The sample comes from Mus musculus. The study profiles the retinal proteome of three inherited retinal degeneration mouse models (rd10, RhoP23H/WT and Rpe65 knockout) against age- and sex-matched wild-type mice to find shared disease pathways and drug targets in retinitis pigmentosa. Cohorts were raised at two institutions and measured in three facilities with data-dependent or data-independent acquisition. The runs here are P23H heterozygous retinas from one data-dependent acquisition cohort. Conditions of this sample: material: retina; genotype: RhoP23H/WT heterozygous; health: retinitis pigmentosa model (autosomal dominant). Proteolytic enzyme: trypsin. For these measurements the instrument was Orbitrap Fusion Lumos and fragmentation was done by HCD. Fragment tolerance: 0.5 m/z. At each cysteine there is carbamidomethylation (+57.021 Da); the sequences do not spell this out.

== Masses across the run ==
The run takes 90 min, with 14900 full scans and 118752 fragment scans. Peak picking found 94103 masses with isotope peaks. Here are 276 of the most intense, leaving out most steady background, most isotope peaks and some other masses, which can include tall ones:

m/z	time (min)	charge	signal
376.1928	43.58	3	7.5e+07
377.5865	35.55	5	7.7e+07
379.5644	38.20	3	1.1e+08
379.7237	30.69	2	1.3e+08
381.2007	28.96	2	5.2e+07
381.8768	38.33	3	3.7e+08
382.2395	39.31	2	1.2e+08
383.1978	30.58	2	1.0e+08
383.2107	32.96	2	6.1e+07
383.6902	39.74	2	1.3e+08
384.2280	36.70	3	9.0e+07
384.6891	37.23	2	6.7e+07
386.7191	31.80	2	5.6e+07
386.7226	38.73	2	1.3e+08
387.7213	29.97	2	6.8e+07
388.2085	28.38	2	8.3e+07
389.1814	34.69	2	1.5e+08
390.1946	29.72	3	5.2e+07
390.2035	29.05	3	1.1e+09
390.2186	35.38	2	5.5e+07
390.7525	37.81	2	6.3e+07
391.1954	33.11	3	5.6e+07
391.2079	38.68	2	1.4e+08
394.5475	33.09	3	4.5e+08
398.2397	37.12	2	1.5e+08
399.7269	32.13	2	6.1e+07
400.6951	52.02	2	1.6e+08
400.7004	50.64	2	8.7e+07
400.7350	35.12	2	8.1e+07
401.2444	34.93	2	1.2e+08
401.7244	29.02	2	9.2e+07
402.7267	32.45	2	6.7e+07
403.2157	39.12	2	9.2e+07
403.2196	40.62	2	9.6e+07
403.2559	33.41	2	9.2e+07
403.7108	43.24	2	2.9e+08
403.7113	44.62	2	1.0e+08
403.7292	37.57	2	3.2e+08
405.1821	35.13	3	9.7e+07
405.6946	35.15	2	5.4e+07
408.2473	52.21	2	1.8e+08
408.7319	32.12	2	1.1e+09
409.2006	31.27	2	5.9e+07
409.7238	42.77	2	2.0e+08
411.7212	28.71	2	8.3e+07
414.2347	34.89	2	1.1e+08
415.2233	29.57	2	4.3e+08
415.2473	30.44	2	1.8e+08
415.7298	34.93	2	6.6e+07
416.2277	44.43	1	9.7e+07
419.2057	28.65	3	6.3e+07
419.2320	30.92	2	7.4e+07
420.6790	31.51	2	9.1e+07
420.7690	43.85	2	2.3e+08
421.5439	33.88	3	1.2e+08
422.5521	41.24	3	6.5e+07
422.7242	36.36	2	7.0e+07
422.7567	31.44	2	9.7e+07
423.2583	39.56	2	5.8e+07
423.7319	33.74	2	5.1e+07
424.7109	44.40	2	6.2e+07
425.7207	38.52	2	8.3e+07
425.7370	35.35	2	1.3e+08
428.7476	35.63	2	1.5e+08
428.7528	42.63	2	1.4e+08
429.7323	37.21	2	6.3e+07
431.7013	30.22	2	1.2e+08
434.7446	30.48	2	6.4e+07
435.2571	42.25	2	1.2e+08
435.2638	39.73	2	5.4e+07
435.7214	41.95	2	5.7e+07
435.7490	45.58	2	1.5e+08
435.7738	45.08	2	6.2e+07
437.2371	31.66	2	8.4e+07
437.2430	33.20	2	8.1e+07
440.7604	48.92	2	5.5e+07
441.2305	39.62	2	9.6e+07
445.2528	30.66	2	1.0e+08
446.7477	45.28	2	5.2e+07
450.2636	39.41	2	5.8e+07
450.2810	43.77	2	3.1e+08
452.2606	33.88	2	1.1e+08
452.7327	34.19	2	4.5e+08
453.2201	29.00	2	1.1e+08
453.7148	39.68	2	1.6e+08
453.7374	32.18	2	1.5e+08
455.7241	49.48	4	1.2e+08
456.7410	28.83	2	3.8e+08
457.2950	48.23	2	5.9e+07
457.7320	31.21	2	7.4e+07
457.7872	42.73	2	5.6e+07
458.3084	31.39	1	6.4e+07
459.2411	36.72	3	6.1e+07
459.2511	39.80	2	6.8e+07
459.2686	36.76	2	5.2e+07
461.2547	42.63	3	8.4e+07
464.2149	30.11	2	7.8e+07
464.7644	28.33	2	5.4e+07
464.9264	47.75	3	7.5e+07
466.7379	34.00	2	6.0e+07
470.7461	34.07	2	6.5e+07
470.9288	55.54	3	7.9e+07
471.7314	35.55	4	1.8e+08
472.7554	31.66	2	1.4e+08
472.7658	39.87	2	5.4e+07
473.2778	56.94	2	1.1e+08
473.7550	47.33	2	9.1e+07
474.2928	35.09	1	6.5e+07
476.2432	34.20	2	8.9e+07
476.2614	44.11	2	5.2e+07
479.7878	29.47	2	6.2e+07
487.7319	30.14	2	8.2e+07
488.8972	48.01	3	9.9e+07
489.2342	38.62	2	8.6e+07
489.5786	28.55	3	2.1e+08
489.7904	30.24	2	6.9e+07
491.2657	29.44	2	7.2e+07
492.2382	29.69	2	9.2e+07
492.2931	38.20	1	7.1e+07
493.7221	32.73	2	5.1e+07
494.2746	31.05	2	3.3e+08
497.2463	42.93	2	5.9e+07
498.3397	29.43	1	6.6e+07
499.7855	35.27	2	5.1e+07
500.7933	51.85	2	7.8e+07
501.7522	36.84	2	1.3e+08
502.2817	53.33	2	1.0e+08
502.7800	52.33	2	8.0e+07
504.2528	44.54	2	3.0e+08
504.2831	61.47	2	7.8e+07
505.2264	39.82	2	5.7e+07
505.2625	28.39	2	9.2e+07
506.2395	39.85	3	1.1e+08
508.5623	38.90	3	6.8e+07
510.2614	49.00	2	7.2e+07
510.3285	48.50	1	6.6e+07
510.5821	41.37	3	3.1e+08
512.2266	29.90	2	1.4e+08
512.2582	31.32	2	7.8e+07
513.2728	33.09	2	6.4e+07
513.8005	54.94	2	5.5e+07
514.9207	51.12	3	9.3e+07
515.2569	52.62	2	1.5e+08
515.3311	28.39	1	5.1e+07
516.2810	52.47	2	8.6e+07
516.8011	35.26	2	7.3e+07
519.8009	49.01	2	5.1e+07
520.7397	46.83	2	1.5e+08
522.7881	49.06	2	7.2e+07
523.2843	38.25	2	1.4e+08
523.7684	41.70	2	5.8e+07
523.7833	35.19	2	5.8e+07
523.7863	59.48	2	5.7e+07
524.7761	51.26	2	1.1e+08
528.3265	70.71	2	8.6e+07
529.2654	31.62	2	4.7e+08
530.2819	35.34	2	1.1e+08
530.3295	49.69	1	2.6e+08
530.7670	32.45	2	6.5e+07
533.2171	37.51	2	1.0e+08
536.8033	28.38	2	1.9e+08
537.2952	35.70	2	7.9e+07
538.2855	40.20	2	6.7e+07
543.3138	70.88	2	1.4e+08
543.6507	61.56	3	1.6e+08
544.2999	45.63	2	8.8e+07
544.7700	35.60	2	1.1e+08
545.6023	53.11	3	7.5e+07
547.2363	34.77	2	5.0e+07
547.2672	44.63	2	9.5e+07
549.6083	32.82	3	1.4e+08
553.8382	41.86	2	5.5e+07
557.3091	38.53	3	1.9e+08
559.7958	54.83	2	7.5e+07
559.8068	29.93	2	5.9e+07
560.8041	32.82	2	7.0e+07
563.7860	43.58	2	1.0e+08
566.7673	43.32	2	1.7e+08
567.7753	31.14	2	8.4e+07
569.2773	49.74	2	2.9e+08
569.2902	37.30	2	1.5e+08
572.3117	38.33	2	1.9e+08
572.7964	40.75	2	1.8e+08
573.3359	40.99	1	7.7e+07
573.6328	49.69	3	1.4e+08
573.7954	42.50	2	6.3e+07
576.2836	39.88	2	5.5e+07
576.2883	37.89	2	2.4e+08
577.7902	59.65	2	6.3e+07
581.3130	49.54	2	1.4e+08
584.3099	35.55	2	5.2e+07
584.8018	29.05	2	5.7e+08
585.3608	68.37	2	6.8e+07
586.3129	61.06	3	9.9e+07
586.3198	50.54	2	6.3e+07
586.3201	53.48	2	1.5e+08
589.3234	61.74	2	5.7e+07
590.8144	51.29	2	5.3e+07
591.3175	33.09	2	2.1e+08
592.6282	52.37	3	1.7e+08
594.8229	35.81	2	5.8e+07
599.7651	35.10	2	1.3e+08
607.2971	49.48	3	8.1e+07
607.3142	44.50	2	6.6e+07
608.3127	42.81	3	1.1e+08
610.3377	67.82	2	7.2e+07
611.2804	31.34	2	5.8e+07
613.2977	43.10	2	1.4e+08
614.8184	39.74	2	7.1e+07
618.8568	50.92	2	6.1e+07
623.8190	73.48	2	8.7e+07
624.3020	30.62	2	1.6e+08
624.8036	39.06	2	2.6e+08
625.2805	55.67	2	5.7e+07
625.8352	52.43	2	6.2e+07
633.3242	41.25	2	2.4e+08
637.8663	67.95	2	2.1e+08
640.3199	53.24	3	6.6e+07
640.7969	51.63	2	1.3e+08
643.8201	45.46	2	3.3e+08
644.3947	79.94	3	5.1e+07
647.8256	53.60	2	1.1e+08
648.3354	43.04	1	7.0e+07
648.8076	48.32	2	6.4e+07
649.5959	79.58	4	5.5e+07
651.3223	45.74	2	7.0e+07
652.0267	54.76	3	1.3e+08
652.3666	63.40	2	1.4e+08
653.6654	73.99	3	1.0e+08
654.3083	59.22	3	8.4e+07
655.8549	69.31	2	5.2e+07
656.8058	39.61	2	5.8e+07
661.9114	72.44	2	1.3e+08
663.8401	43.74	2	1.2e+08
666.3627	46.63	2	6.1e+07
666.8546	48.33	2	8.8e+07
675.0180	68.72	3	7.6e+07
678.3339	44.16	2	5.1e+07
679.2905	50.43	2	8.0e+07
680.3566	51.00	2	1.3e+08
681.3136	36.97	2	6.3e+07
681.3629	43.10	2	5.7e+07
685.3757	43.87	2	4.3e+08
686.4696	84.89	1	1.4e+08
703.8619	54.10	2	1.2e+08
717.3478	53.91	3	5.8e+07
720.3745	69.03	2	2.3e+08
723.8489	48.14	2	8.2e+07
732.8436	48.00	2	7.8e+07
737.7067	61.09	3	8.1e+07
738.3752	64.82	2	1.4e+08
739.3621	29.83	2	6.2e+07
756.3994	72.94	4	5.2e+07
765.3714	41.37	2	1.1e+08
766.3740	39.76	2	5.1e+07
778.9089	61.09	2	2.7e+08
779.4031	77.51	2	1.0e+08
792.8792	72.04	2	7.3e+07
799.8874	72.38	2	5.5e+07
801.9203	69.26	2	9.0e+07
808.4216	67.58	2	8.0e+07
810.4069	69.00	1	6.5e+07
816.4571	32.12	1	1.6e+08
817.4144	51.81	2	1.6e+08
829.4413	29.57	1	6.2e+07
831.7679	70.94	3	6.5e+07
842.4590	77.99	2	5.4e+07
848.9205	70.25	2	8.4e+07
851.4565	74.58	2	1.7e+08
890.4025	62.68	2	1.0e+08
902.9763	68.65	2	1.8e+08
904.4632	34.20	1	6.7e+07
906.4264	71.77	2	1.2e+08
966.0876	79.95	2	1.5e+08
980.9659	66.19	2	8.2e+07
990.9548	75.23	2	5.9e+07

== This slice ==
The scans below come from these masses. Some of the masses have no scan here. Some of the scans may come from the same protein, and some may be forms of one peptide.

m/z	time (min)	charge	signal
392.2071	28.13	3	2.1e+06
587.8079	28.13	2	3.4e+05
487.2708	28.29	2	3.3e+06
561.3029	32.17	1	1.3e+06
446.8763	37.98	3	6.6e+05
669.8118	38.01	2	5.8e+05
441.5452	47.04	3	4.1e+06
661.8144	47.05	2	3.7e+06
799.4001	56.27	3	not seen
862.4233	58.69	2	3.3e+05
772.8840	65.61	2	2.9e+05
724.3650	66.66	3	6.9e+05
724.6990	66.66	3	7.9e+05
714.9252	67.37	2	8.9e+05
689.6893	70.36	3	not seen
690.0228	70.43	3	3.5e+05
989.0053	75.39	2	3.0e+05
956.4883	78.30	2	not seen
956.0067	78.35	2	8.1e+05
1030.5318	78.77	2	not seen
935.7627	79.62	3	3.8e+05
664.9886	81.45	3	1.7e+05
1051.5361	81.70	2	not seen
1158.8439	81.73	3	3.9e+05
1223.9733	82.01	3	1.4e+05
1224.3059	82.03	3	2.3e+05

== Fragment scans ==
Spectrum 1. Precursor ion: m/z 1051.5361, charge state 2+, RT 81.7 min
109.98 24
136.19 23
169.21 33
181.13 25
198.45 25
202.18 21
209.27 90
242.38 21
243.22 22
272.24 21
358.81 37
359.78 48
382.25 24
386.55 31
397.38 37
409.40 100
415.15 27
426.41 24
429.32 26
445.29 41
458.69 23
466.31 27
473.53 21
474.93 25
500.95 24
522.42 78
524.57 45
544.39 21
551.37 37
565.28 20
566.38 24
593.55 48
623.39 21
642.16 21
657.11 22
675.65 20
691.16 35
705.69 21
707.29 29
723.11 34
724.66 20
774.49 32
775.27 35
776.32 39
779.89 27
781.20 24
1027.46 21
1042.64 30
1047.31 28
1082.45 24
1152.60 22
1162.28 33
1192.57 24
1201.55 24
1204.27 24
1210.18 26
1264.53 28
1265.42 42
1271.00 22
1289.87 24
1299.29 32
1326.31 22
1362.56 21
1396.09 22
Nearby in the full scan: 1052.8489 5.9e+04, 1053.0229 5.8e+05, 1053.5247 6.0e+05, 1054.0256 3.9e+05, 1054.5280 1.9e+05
Shortlist:
1. HAAEIANMSLDILSAVGSFR	90%
From: Retinal guanylyl cyclase 1 (Gucy2e, P52785)
Explained peaks:
  409.40 y3 or b4
  209.27 b2
  522.42 b5
  593.55 b6
  1042.64 parent-H2O++
  707.29 b7
  466.31 y4
  181.13 a2
  1396.09 y13
  565.28 y5 or a6

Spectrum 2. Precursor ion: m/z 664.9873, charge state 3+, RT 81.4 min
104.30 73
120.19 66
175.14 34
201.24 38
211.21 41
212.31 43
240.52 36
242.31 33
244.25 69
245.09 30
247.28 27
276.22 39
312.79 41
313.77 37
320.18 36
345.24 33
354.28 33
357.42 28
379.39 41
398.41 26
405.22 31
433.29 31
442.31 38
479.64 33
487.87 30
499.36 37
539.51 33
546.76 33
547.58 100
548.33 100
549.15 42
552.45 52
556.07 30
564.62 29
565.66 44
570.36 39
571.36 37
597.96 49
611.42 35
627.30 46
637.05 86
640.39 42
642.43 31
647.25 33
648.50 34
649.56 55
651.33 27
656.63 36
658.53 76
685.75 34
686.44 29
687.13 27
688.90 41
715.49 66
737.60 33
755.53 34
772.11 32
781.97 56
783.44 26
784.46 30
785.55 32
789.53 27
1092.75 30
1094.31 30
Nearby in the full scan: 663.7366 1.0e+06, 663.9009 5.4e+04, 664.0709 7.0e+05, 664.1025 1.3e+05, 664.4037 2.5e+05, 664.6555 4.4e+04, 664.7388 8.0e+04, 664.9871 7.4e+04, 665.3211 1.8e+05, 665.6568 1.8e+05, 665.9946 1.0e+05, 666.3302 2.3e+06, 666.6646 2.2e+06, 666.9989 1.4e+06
Shortlist:
1. MN(deam)GFIDQIDGIVHFETR	98%
From: COP9 signalosome complex subunit 4 (Cops4, O88544)
Explained peaks:
  715.49 y12++
  120.19 Imm-F
  552.45 y4
  276.22 y2
  175.14 y1
  546.76 b10++
  772.11 y13++
  405.22 y3
  1092.75 b10
  651.33 a6
  247.28 b2
  789.53 b7-H2O

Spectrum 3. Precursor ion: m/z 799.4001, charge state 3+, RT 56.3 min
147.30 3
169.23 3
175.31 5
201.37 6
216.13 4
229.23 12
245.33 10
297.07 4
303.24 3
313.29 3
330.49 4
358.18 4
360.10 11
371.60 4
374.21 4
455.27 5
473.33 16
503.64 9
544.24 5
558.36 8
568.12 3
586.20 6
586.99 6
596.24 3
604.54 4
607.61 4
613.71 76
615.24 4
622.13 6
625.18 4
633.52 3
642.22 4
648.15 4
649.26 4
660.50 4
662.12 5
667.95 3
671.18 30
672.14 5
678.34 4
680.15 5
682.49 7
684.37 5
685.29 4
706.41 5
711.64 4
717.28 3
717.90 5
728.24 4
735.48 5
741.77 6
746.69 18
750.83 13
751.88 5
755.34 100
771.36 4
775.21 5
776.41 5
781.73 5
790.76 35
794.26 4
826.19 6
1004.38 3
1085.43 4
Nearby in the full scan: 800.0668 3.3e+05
Shortlist:
1. LDEDLCAAPAN(deam)GGSVSRPPVTLR	90%
From: Poly(rC)-binding protein 4 (Pcbp4, P57724)
Explained peaks:
  755.34 y15++
  613.71 y12++
  790.76 y16++
  671.18 y13++
  473.33 b4
  229.23 b2
  503.64 y15+++
  558.36 a5
  682.49 y6
  826.19 y17++
  455.27 b4-H2O
  175.31 y1
  358.18 b3

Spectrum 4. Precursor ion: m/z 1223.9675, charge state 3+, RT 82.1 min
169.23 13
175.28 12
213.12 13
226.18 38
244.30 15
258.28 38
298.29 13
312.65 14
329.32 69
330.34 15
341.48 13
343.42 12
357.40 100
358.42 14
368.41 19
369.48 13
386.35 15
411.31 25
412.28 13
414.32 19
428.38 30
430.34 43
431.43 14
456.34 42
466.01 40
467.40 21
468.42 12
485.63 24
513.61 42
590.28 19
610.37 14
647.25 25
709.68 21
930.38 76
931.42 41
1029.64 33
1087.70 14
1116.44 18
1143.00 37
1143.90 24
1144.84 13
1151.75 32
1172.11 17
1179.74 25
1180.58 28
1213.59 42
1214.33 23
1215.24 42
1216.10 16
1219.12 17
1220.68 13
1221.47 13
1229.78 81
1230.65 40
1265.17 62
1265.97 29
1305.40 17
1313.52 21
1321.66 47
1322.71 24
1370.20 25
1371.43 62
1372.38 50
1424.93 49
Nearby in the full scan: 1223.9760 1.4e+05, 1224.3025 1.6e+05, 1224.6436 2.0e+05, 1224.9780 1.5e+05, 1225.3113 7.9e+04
Shortlist:
1. VSGLVGPVNPAACRPAELLAQEAGVALVPWGCPGTR	90%
From: Retinal guanylyl cyclase 1 (Gucy2e, P52785)
Explained peaks:
  357.40 b4
  930.38 y8
  1265.17 b26++
  1321.66 b27++
  430.34 y4
  1213.59 y11
  513.61 b6
  456.34 b5
  931.42 y8 isotope
  466.01 y8++
  226.18 b3-H2O
  1029.64 y9
  647.25 y6
  1179.74 b24++
  709.68 b8
  590.28 y5
  244.30 b3
  610.37 b7
  431.43 y4 isotope
  358.42 b4 isotope
  169.23 b2-H2O
  175.28 y1

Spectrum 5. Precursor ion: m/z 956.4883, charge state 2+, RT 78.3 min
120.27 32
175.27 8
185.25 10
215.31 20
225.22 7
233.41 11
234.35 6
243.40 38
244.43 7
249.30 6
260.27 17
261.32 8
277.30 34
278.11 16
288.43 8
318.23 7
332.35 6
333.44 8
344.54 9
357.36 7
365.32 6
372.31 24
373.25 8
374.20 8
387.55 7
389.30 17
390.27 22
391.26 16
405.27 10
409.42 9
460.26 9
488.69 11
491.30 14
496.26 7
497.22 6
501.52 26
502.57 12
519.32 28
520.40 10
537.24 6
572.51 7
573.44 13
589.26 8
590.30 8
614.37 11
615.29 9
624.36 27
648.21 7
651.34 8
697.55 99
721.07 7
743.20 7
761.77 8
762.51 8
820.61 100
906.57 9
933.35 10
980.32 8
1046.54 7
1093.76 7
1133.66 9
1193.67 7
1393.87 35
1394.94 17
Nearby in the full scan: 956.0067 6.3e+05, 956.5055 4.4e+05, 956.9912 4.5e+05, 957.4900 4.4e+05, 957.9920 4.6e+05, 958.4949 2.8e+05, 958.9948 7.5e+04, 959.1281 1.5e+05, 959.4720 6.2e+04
Shortlist:
1. ELFEPYGAVYQIN(deam)VLR	45%
2. ELFEPYGAVYQ(deam)INVLR	40%
3. anything else	15%
The peaks do not settle the modification site.
From: CUGBP Elav-like family member 2 (Celf2, Q9Z0H4)
Explained peaks under the best match:
  697.55 y12++
  243.40 b2
  1393.87 y12
  120.27 Imm-F
  519.32 b4
  372.31 b3-H2O
  390.27 b3
  215.31 a2
  1394.94 y12 isotope
  491.30 a4
  520.40 b4 isotope
  1133.66 y10
  906.57 y7
  288.43 y2
  175.27 y1
  387.55 y3
  225.22 b2-H2O

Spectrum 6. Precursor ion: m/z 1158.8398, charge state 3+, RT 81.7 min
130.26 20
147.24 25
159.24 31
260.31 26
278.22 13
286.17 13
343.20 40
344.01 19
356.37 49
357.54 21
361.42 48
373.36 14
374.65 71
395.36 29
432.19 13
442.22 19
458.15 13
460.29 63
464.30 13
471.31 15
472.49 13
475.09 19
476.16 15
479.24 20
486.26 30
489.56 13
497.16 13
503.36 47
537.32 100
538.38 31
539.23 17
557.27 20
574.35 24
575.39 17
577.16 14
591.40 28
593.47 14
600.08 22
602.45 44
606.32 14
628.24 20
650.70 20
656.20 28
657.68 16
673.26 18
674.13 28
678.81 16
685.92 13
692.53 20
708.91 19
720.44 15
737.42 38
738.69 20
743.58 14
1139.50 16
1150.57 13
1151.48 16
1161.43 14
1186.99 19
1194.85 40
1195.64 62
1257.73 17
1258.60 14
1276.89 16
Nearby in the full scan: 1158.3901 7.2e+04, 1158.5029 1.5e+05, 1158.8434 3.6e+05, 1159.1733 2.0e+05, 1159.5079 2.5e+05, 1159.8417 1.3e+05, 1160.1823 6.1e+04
Shortlist:
1. SSWVMTCAYAPSGNFVACGGLDN(deam)MCSIYNLK	40%
2. SSWVMTCAYAPSGNFVACGGLDNMCSIYNLK selected as M+1	25%
3. SSWVMTCAYAPSGN(deam)FVACGGLDNMCSIYNLK	25%
From: Guanine nucleotide-binding protein G(I)/G(S)/G(T) subunit beta-3 (Gnb3, Q61011)
Explained peaks under the best match:
  537.32 y4
  374.65 y3
  460.29 b4
  356.37 y3-H2O
  361.42 b3
  1194.85 y22++
  343.20 b3-H2O
  737.42 y6
  159.24 Imm-W
  538.38 y4 isotope
  591.40 b5
  260.31 y2
  147.24 y1
  650.70 y5
  692.53 b6
  130.26 y1-NH3
  1276.89 y23++
  1139.50 b10-H2O
  720.44 y6-NH3
  743.58 y13++

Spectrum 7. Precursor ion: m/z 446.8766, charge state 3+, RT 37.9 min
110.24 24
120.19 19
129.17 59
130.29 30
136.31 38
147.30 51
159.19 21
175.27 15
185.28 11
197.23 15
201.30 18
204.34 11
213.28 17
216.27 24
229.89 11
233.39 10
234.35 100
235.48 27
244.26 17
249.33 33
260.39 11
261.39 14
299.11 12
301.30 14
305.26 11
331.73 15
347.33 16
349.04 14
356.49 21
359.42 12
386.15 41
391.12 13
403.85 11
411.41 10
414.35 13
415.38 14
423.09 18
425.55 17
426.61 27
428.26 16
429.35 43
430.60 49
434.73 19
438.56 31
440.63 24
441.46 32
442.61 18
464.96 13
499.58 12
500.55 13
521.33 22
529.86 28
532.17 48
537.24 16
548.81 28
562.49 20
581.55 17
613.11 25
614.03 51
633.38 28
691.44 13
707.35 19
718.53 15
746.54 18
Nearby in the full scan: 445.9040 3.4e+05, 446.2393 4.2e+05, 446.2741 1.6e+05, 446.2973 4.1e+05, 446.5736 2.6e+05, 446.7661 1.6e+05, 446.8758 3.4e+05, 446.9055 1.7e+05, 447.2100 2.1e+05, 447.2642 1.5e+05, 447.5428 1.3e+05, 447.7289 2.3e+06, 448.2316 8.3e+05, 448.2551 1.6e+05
Shortlist:
1. IYAM(ox)HWATDSK	98%
From: Guanine nucleotide-binding protein G(I)/G(S)/G(T) subunit beta-3 (Gnb3, Q61011)
Explained peaks:
  234.35 y2
  129.17 y1-H2O
  147.30 y1
  532.17 y9++
  136.31 Imm-Y
  249.33 a2
  110.24 Imm-H
  521.33 y5
  159.19 Imm-W
  707.35 y6
  423.09 y7++
  261.39 y5++

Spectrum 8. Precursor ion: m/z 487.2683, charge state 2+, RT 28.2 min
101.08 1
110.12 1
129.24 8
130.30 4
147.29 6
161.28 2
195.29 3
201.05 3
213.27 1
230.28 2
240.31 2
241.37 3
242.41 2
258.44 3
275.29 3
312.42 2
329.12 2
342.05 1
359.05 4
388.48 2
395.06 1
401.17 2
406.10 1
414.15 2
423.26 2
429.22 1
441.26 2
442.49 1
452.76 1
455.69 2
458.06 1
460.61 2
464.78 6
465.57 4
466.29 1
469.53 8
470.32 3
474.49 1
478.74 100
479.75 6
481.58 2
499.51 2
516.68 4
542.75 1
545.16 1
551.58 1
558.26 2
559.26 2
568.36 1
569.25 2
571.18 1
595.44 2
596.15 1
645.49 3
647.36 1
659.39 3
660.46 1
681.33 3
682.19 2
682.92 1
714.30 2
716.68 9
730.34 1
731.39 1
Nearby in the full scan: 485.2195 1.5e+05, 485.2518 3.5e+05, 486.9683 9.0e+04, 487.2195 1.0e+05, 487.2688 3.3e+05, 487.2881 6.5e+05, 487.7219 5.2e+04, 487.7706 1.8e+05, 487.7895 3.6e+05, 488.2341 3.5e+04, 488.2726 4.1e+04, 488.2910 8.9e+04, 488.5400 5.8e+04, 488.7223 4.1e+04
Shortlist:
1. QEAEQLKK	99%
From: Guanine nucleotide-binding protein G(I)/G(S)/G(T) subunit beta-3 (Gnb3, Q61011)
Explained peaks:
  478.74 parent-H2O++
  716.68 y6
  129.24 y1-H2O
  147.29 y1
  359.05 y6++
  516.68 y4
  275.29 y2
  645.49 y5
  241.37 b2-NH3
  388.48 y3
  230.28 a2
  441.26 b4-NH3

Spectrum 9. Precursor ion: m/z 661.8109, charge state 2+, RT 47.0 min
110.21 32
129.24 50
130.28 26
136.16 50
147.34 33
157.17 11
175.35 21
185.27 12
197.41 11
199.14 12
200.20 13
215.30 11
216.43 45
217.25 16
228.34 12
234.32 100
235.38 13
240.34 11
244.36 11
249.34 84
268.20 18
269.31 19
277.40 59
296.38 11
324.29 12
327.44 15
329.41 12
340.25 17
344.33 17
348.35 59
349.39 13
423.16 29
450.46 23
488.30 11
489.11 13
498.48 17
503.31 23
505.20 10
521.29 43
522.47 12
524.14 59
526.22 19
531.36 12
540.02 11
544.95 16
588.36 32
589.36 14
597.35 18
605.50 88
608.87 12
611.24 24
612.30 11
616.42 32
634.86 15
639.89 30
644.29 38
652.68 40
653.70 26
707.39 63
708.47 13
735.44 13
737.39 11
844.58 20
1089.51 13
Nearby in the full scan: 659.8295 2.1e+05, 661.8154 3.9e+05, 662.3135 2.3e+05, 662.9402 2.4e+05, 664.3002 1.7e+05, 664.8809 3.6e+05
Against scan 7, the neutral mass is about 16.00 Da lighter. The peaks in common include scan 7's y1, y2, y5 and y6. Moved by the same mass, divided by the ion's charge: that scan's y9++ to 524.14.
Shortlist:
1. IYAMHWATDSK	99%
From: Guanine nucleotide-binding protein G(I)/G(S)/G(T) subunit beta-3 (Gnb3, Q61011)
Explained peaks:
  234.32 y2
  605.50 y10++
  249.34 a2
  707.39 y6
  277.40 b2
  348.35 b3
  524.14 y9++
  136.16 Imm-Y
  129.24 y1-H2O
  521.29 y5
  652.68 parent-H2O++
  147.34 y1
  616.42 b5
  110.21 Imm-H
  503.31 y5-H2O
  450.46 y4
  844.58 y7
  708.47 y6 isotope
  1089.51 b9
  522.47 y5 isotope

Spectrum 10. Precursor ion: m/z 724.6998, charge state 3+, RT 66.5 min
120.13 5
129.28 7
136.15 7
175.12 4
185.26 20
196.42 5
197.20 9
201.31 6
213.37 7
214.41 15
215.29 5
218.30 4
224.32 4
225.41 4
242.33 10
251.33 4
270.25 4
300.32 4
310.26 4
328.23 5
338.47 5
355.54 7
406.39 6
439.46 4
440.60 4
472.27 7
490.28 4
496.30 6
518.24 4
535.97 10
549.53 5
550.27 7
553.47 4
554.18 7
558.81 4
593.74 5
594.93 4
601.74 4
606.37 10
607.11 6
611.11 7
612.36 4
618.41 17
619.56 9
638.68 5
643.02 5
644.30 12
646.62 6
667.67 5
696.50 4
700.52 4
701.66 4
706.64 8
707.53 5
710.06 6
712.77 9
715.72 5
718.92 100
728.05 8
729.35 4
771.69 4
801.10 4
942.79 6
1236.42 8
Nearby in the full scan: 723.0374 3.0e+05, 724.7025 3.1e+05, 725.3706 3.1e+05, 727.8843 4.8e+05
Shortlist:
1. QLLTDFCTHLPNLPDSTAK selected as M+1	85%
2. anything else	15%
From: COP9 signalosome complex subunit 4 (Cops4, O88544)
Explained peaks:
  618.41 y6
  214.41 a2
  644.30 y17+++
  606.37 b10-H2O++ or y16+++
  242.33 b2
  619.56 y6 isotope
  355.54 b3
  129.28 y1-H2O
  406.39 y4
  942.79 y9
  201.31 y2-NH3
  120.13 Imm-F
  439.46 b4-NH3
  700.52 b6-H2O
  224.32 b2-H2O
  553.47 b5-H2O
  801.10 y14++
  218.30 y2

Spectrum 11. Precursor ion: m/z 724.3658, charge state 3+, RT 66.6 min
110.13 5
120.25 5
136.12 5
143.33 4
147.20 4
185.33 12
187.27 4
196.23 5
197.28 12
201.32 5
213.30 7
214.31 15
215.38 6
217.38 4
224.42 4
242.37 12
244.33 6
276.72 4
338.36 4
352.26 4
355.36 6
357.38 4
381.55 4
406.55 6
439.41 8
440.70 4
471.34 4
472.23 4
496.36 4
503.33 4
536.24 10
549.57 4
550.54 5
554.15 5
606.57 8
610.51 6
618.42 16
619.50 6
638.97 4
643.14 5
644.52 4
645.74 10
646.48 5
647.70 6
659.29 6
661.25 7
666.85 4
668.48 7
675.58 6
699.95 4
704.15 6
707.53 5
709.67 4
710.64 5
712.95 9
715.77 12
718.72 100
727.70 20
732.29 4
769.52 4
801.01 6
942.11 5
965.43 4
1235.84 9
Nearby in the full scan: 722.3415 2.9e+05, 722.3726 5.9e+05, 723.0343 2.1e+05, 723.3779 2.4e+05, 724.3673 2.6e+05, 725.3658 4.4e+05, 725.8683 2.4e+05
Shortlist:
1. QLLTDFCTHLPNLPDSTAK	99%
From: COP9 signalosome complex subunit 4 (Cops4, O88544)
Explained peaks:
  727.70 y13++
  618.42 y6
  214.31 a2
  242.37 b2
  439.41 b4-NH3
  606.57 b10-H2O++ or y16+++
  406.55 y4
  619.50 y6 isotope
  647.70 y12++
  355.36 b3
  801.01 y14++
  201.32 y2-NH3
  120.25 Imm-F
  147.20 y1
  503.33 y5-H2O
  338.36 b3-NH3
  224.42 b2-H2O

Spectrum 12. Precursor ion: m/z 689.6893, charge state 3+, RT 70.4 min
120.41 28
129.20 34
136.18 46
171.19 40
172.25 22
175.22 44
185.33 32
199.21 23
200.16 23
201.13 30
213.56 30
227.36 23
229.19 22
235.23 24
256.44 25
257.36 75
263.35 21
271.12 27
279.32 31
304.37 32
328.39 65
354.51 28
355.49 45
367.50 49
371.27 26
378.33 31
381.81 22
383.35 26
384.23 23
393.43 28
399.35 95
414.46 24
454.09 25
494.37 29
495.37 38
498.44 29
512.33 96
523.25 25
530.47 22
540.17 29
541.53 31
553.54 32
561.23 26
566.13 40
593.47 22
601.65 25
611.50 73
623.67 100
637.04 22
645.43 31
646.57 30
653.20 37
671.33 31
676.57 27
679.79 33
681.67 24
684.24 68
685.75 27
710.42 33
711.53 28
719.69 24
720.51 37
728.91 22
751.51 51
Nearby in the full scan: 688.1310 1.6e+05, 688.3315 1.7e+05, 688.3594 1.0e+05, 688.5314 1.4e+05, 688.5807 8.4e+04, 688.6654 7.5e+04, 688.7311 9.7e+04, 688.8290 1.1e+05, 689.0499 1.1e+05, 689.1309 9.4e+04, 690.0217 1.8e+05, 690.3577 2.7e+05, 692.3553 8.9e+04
Shortlist:
1. GAQAAIVVYDITNQETFAR	99%
From: Ras-related protein Rab-5B (Rab5b, P61021)
Explained peaks:
  623.67 y5
  512.33 b6
  399.35 b5
  257.36 b3
  611.50 b7
  328.39 b4
  751.51 y6
  136.18 Imm-Y
  175.22 y1
  129.20 b2
  679.79 y11++
  710.42 b8
  494.37 y4
  120.41 Imm-F
  393.43 y3
  229.19 a3 or y2-NH3
  728.91 y12++

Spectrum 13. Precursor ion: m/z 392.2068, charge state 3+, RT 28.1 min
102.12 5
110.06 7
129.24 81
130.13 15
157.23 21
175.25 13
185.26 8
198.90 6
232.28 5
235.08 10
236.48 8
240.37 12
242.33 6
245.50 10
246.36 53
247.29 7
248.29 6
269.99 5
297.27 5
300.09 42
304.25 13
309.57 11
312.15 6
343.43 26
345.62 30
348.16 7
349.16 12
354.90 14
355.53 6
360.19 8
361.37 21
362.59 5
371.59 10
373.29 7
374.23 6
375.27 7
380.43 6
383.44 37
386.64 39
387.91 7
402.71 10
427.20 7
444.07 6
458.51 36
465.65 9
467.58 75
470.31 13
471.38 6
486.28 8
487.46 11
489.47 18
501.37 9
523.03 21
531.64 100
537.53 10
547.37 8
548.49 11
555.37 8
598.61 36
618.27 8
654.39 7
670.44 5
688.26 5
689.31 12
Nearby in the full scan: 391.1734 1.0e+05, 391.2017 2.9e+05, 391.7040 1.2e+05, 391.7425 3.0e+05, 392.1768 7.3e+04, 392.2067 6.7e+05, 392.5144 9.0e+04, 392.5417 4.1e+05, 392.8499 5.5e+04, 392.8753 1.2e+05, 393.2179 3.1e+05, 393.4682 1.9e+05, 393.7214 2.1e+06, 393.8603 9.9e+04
Shortlist:
1. LKEDAEKDAR	99%
From: Guanine nucleotide-binding protein G(t) subunit alpha-1 (Gnat1, P20612)
Explained peaks:
  531.64 y9++
  467.58 y8++
  246.36 y2
  386.64 parent-H2O+++
  345.62 y6++
  343.43 a3
  361.37 y3
  157.23 y1-H2O
  489.47 y4
  354.90 y9+++
  175.25 y1
  245.50 y4++
  402.71 y7++
  465.65 b8++
  242.33 b2

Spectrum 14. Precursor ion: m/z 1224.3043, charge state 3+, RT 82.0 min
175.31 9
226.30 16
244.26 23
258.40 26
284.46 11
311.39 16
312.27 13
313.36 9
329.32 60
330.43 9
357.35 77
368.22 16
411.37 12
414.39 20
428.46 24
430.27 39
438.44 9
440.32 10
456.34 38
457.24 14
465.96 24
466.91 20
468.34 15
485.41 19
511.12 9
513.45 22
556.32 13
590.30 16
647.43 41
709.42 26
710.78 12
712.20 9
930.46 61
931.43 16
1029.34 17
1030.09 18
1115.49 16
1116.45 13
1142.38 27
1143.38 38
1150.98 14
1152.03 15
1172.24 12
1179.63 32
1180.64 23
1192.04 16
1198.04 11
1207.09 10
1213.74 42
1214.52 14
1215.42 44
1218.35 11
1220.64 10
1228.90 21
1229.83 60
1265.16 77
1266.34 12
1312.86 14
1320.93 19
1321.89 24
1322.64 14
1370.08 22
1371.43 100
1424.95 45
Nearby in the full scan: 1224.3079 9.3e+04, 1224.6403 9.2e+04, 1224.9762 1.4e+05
Shortlist:
1. VSGLVGPVNPAACRPAELLAQEAGVALVPWGCPGTR selected as M+1	25%
2. VSGLVGPVNPAACRPAELLAQ(deam)EAGVALVPWGCPGTR	10%
3. anything else	65%
From: Retinal guanylyl cyclase 1 (Gucy2e, P52785), if the peptide is right
Explained peaks under the best match:
  357.35 b4
  1265.16 b26++
  930.46 y8
  1213.74 y11
  647.43 y6
  430.27 y4
  456.34 b5
  1143.38 y33+++
  1179.63 b24++
  709.42 b8
  465.96 y8++
  244.26 b3
  513.45 b6
  485.41 a6
  226.30 b3-H2O
  590.30 y5
  931.43 y8 isotope
  1312.86 y12
  457.24 b5 isotope
  1218.35 parent-H2O+++
  175.31 y1
  438.44 b5-H2O

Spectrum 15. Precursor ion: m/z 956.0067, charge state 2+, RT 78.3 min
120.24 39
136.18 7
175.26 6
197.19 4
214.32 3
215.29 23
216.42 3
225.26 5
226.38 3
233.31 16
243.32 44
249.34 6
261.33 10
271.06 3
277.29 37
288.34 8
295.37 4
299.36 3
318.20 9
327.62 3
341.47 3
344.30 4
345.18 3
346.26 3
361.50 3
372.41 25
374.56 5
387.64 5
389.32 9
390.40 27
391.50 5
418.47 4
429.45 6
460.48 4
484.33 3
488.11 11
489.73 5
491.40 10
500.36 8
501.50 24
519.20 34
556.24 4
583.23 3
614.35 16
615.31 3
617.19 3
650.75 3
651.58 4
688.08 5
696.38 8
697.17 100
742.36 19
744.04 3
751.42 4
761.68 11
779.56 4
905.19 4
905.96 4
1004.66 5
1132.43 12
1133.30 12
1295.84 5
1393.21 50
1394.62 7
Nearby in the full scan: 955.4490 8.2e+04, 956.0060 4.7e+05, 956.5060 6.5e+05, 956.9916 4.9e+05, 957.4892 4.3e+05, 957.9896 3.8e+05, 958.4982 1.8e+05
Shortlist:
1. ELFEPYGAVYQINVLR	99%
From: CUGBP Elav-like family member 2 (Celf2, Q9Z0H4)
Explained peaks:
  697.17 y12++
  1393.21 y12
  243.32 b2
  120.24 Imm-F
  519.20 b4
  390.40 b3
  372.41 b3-H2O
  501.50 y4
  215.29 a2
  742.36 y6
  614.35 y5
  761.68 y13++ or b6-H2O
  491.40 a4
  288.34 y2
  136.18 Imm-Y
  175.26 y1
  1295.84 y11
  1004.66 y8
  391.50 b3 isotope
  225.26 b2-H2O
  779.56 b6
  751.42 a6
  484.33 y4-NH3
  615.31 y5 isotope

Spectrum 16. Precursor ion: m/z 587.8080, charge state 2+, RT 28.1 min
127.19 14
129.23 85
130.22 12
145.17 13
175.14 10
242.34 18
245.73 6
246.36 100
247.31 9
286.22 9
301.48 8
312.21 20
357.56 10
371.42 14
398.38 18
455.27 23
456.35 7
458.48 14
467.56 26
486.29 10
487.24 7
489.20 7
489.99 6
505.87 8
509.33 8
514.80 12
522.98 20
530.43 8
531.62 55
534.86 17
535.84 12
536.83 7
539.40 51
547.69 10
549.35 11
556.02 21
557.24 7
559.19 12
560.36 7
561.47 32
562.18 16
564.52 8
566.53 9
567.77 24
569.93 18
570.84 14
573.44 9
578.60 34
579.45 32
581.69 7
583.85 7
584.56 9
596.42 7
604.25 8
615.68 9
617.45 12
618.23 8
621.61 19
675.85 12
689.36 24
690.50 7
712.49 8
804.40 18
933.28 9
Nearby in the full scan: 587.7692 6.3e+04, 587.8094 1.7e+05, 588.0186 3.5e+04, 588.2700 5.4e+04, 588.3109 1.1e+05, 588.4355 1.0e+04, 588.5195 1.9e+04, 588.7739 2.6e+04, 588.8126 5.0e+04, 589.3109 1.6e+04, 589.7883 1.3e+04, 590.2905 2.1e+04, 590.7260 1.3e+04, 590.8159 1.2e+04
The same neutral mass as scan 13, at another charge and at about the same time. Shared peaks include scan 13's b2, y1, y2, y4, y8++ and y9++.
Shortlist:
1. LKEDAEKDAR	99%
From: Guanine nucleotide-binding protein G(t) subunit alpha-1 (Gnat1, P20612)
Explained peaks:
  246.36 y2
  531.62 y9++
  539.40 b5-H2O
  578.60 parent-H2O++
  467.56 y8++
  689.36 y6
  242.34 b2
  804.40 y7
  371.42 b3
  458.48 a4 or y8-H2O++
  486.29 b4
  175.14 y1
  690.50 y6 isotope
  489.20 y4

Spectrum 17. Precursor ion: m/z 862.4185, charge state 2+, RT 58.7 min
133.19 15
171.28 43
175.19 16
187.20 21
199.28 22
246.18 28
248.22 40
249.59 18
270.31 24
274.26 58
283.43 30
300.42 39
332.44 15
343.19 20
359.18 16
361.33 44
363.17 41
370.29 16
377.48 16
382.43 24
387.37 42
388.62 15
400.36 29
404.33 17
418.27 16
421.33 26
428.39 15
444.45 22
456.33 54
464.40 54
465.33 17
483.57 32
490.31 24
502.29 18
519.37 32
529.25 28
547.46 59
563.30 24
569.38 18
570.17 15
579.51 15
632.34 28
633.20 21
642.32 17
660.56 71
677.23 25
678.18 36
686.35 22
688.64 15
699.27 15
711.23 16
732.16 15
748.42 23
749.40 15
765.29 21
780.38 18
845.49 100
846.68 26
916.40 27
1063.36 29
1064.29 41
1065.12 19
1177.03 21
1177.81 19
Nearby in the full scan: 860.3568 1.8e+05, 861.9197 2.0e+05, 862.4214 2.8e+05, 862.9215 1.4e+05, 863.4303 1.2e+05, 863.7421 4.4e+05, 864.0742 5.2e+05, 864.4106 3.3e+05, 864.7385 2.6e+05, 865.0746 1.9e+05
Shortlist:
1. LGESCIFAPANVTSEK selected as M+1	80%
2. anything else	20%
From: 3-hydroxyacyl-CoA dehydrogenase type-2 (Hsd17b10, A2AFQ2), if the peptide is right
Explained peaks:
  845.49 y8
  660.56 b6
  547.46 b5
  464.40 y4
  171.28 b2
  387.37 b4
  363.17 y3
  300.42 b3
  519.37 a5
  529.25 b5-H2O
  632.34 a6
  916.40 y9
  846.68 y8 isotope
  563.30 y5
  748.42 y7
  642.32 b6-H2O
  465.33 y4 isotope

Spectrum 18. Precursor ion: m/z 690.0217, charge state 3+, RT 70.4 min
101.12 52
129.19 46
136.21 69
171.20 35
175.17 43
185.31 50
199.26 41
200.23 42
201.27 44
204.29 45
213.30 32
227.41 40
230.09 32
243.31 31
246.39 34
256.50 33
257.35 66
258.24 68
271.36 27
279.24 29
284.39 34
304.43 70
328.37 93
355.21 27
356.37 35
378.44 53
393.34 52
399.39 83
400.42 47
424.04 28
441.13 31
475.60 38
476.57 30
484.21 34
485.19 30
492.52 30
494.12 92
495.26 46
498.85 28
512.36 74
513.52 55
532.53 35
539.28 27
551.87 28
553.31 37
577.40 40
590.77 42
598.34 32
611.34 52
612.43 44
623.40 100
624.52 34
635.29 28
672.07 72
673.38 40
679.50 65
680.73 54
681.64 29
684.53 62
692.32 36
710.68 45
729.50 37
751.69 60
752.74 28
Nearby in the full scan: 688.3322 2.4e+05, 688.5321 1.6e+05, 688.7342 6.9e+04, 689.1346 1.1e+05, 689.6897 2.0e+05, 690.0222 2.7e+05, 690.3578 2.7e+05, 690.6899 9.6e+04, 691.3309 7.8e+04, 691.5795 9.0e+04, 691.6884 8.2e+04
Shortlist:
1. GAQAAIVVYDITNQETFAR selected as M+1	50%
2. GAQAAIVVYDITN(deam)QETFAR	25%
3. GAQAAIVVYDITNQ(deam)ETFAR	15%
From: Ras-related protein Rab-5B (Rab5b, P61021)
Explained peaks under the best match:
  623.40 y5
  328.37 b4
  399.39 b5
  512.36 b6
  136.21 Imm-Y
  257.35 b3
  679.50 y11++
  751.69 y6
  611.34 b7
  393.34 y3
  101.12 a2
  129.19 b2
  710.68 b8
  175.17 y1
  624.52 y5 isotope
  246.39 y2
  752.74 y6 isotope

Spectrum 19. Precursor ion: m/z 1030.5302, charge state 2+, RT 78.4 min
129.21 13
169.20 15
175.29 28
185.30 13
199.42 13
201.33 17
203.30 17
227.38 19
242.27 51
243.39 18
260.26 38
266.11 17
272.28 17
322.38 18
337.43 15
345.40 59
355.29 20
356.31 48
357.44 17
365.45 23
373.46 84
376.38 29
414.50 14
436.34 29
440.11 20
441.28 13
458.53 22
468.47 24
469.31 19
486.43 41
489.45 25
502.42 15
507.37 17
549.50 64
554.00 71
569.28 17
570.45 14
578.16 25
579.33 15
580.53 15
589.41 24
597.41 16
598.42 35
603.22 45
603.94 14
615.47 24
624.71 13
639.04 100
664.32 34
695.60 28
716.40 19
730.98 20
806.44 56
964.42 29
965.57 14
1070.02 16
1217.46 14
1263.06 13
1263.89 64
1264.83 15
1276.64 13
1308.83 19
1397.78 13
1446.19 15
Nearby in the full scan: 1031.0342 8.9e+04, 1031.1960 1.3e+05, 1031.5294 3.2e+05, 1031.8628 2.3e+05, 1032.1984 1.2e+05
Shortlist:
1. TTGIIETQFSFK(carb)DLNFR	90%
From: Guanine nucleotide-binding protein G(t) subunit alpha-1 (Gnat1, P20612) (or a close relative)
Explained peaks:
  373.46 b4
  549.50 y4
  345.40 a4
  242.27 b3-H2O
  486.43 b5
  260.26 b3
  664.32 y5
  436.34 y3
  175.29 y1
  468.47 b5-H2O
  615.47 b6
  355.29 b4-H2O
  716.40 b7
  322.38 y2
  203.30 b2
  597.41 b6-H2O
  185.30 b2-H2O

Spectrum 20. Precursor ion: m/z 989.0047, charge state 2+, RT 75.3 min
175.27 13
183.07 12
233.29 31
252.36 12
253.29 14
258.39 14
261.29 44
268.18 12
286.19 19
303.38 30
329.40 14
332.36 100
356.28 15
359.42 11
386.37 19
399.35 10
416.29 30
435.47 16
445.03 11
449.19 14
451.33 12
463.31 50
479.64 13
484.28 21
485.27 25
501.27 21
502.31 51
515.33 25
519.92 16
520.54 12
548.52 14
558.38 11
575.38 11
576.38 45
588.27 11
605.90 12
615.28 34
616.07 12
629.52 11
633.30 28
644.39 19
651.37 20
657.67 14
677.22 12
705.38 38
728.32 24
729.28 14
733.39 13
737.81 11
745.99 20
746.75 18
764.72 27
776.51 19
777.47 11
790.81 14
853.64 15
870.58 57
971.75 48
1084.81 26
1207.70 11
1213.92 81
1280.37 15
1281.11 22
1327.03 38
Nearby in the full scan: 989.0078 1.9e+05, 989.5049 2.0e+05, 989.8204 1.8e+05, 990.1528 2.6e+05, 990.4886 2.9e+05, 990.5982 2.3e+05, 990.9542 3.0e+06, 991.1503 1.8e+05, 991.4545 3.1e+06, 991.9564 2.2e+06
Shortlist:
1. STPYAMLELTPEEVIQR	99%
From: Retinal guanylyl cyclase 1 (Gucy2e, P52785)
Explained peaks:
  1213.92 y10
  870.58 y7
  502.31 b5-H2O
  971.75 y8
  1327.03 y11
  303.38 y2
  416.29 y3
  764.72 b7
  1084.81 y9
  515.33 y4
  651.37 b6
  644.39 y5
  286.19 b3
  853.64 y7-NH3
  449.19 b4
  258.39 a3
  175.27 y1
  268.18 b3-H2O
  520.54 b5
  399.35 y3-NH3

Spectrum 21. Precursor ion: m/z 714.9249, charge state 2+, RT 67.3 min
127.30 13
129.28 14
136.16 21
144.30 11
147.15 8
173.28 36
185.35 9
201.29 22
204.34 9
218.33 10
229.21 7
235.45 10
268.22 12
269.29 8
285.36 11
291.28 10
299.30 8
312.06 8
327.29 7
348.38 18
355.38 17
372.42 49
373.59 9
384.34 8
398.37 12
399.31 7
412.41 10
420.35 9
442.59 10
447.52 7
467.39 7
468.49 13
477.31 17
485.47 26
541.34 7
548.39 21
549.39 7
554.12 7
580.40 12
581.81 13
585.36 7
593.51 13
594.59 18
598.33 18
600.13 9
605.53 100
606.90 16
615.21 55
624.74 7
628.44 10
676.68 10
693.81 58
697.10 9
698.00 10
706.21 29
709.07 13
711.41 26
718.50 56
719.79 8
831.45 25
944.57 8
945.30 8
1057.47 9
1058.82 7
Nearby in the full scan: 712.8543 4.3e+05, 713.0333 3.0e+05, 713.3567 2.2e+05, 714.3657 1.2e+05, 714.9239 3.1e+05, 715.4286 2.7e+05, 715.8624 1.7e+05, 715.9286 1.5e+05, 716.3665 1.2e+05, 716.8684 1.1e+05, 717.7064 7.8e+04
Shortlist:
1. TVK(carb)LLLLGAGESGK	90%
From: Guanine nucleotide-binding protein G(t) subunit alpha-1 (Gnat1, P20612) (or a close relative)
Explained peaks:
  605.53 y7
  718.50 y8
  615.21 y12++
  372.42 b3
  173.28 a2
  706.21 parent-H2O++
  485.47 b4
  711.41 b6
  831.45 y9
  201.29 b2
  548.39 y6
  598.33 b5
  355.38 b3-NH3
  477.31 y5
  129.28 y1-H2O
  468.49 b4-NH3
  580.40 b5-H2O
  291.28 y3
  204.34 y2
  373.59 b3 isotope
  420.35 y4
  944.57 y10
  147.15 y1
  467.39 b4-H2O
  549.39 y6 isotope

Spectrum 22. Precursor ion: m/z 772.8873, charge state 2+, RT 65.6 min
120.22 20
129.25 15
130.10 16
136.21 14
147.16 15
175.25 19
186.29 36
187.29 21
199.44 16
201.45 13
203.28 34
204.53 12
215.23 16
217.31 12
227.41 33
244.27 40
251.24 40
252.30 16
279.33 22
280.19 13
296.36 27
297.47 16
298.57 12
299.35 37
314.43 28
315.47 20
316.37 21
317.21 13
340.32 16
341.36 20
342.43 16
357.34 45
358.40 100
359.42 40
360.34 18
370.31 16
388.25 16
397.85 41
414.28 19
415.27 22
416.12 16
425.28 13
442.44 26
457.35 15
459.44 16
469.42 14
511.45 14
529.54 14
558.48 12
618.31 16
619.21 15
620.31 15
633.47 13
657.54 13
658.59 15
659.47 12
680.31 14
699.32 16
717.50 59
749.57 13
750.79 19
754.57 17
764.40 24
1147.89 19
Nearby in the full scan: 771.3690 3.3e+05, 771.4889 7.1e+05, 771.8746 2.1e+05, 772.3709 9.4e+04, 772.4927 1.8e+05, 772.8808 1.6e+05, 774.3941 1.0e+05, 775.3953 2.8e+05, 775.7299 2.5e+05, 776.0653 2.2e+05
Shortlist:
1. GQLVAMDLPMAAGDR	90%
From: Sodium channel protein type 7 subunit alpha (Scn7a, B1AYL1)
Explained peaks:
  717.50 y7
  299.35 b3
  186.29 b2
  175.25 y1
  370.31 a4
  620.31 y6
  469.42 b5

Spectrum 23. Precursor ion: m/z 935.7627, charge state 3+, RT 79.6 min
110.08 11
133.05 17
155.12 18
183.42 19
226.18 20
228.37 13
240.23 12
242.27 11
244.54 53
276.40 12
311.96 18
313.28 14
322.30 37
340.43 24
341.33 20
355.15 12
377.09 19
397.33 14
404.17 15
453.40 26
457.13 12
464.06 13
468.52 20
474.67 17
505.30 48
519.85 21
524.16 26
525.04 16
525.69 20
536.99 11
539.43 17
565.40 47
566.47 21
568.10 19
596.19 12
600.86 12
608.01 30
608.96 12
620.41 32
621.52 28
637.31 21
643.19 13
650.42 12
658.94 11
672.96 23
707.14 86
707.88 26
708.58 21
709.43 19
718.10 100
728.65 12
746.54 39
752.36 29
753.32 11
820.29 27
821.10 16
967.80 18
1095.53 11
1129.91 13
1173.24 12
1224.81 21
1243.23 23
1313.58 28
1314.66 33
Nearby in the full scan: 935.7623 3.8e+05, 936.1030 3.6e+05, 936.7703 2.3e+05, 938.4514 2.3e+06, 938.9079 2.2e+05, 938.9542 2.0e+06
Shortlist:
1. AIHMALDCCGIAGPLEQFISDTCPK selected as M+1	75%
2. anything else	25%
From: CD9 antigen (Cd9, P40240), if the peptide is right
Explained peaks:
  718.10 y12++
  707.14 y6
  244.54 y2
  505.30 y4
  565.40 b10++
  746.54 y13++
  322.30 b3
  620.41 y5
  752.36 b7
  1313.58 b12
  820.29 y7
  524.16 b5
  453.40 b4
  637.31 b6
  226.18 y2-H2O
  821.10 y7 isotope
  404.17 y3
  753.32 b7 isotope
  1095.53 y9
  536.99 b9++
  110.08 Imm-H

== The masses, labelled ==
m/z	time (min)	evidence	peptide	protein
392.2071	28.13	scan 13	LKEDAEKDAR	Gnat1
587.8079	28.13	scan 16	LKEDAEKDAR	Gnat1
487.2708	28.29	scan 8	QEAEQLKK	Gnb3
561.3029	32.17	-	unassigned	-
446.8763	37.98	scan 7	IYAM(ox)HWATDSK	Gnb3
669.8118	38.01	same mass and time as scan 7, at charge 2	IYAM(ox)HWATDSK	Gnb3
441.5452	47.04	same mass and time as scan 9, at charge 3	IYAMHWATDSK	Gnb3
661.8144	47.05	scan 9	IYAMHWATDSK	Gnb3
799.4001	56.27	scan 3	LDEDLCAAPAN(deam)GGSVSRPPVTLR	Pcbp4
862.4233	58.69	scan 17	LGESCIFAPANVTSEK selected as M+1 (uncertain)	Hsd17b10, if the peptide is right
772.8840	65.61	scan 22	GQLVAMDLPMAAGDR	Scn7a
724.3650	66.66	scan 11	QLLTDFCTHLPNLPDSTAK	Cops4
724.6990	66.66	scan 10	QLLTDFCTHLPNLPDSTAK selected as M+1	Cops4
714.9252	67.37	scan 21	TVK(carb)LLLLGAGESGK	Gnat1 (or a close relative)
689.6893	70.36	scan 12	GAQAAIVVYDITNQETFAR	Rab5b
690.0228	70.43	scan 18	GAQAAIVVYDITNQETFAR selected as M+1 (modification uncertain)	Rab5b
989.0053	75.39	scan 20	STPYAMLELTPEEVIQR	Gucy2e
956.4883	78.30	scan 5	ELFEPYGAVYQIN(deam)VLR (site uncertain)	Celf2
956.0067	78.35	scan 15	ELFEPYGAVYQINVLR	Celf2
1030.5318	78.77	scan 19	TTGIIETQFSFK(carb)DLNFR	Gnat1 (or a close relative)
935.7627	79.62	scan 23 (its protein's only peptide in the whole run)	AIHMALDCCGIAGPLEQFISDTCPK selected as M+1 (uncertain)	Cd9, if the peptide is right (rests on one peptide)
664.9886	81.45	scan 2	MN(deam)GFIDQIDGIVHFETR	Cops4
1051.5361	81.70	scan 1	HAAEIANMSLDILSAVGSFR	Gucy2e
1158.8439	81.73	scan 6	SSWVMTCAYAPSGNFVACGGLDN(deam)MCSIYNLK (modification uncertain)	Gnb3
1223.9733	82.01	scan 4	VSGLVGPVNPAACRPAELLAQEAGVALVPWGCPGTR	Gucy2e
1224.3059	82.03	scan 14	VSGLVGPVNPAACRPAELLAQEAGVALVPWGCPGTR selected as M+1 (only a guess)	Gucy2e, if the peptide is right

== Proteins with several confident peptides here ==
- Scans 1, 4 and 20: 3 peptides of Retinal guanylyl cyclase 1 (Gucy2e, P52785). These scans cover residues 124-159, 746-762 and 948-967 of its 1108 residues. Scan 14 may belong here too.
- Scans 2, 10 and 11: 2 peptides of COP9 signalosome complex subunit 4 (Cops4, O88544). These scans cover residues 64-82 and 348-364 of its 406 residues.
- Scans 6, 7, 8 and 9: 3 peptides of Guanine nucleotide-binding protein G(I)/G(S)/G(T) subunit beta-3 (Gnb3, Q61011). These scans cover residues 9-16, 58-68 and 97-127 of its 340 residues.
- Scans 13, 16, 19 and 21: 3 peptides of Guanine nucleotide-binding protein G(t) subunit alpha-1 (Gnat1, P20612). These scans cover residues 19-42 and 177-193 of its 350 residues. 2 of the peptides could also come from a close relative.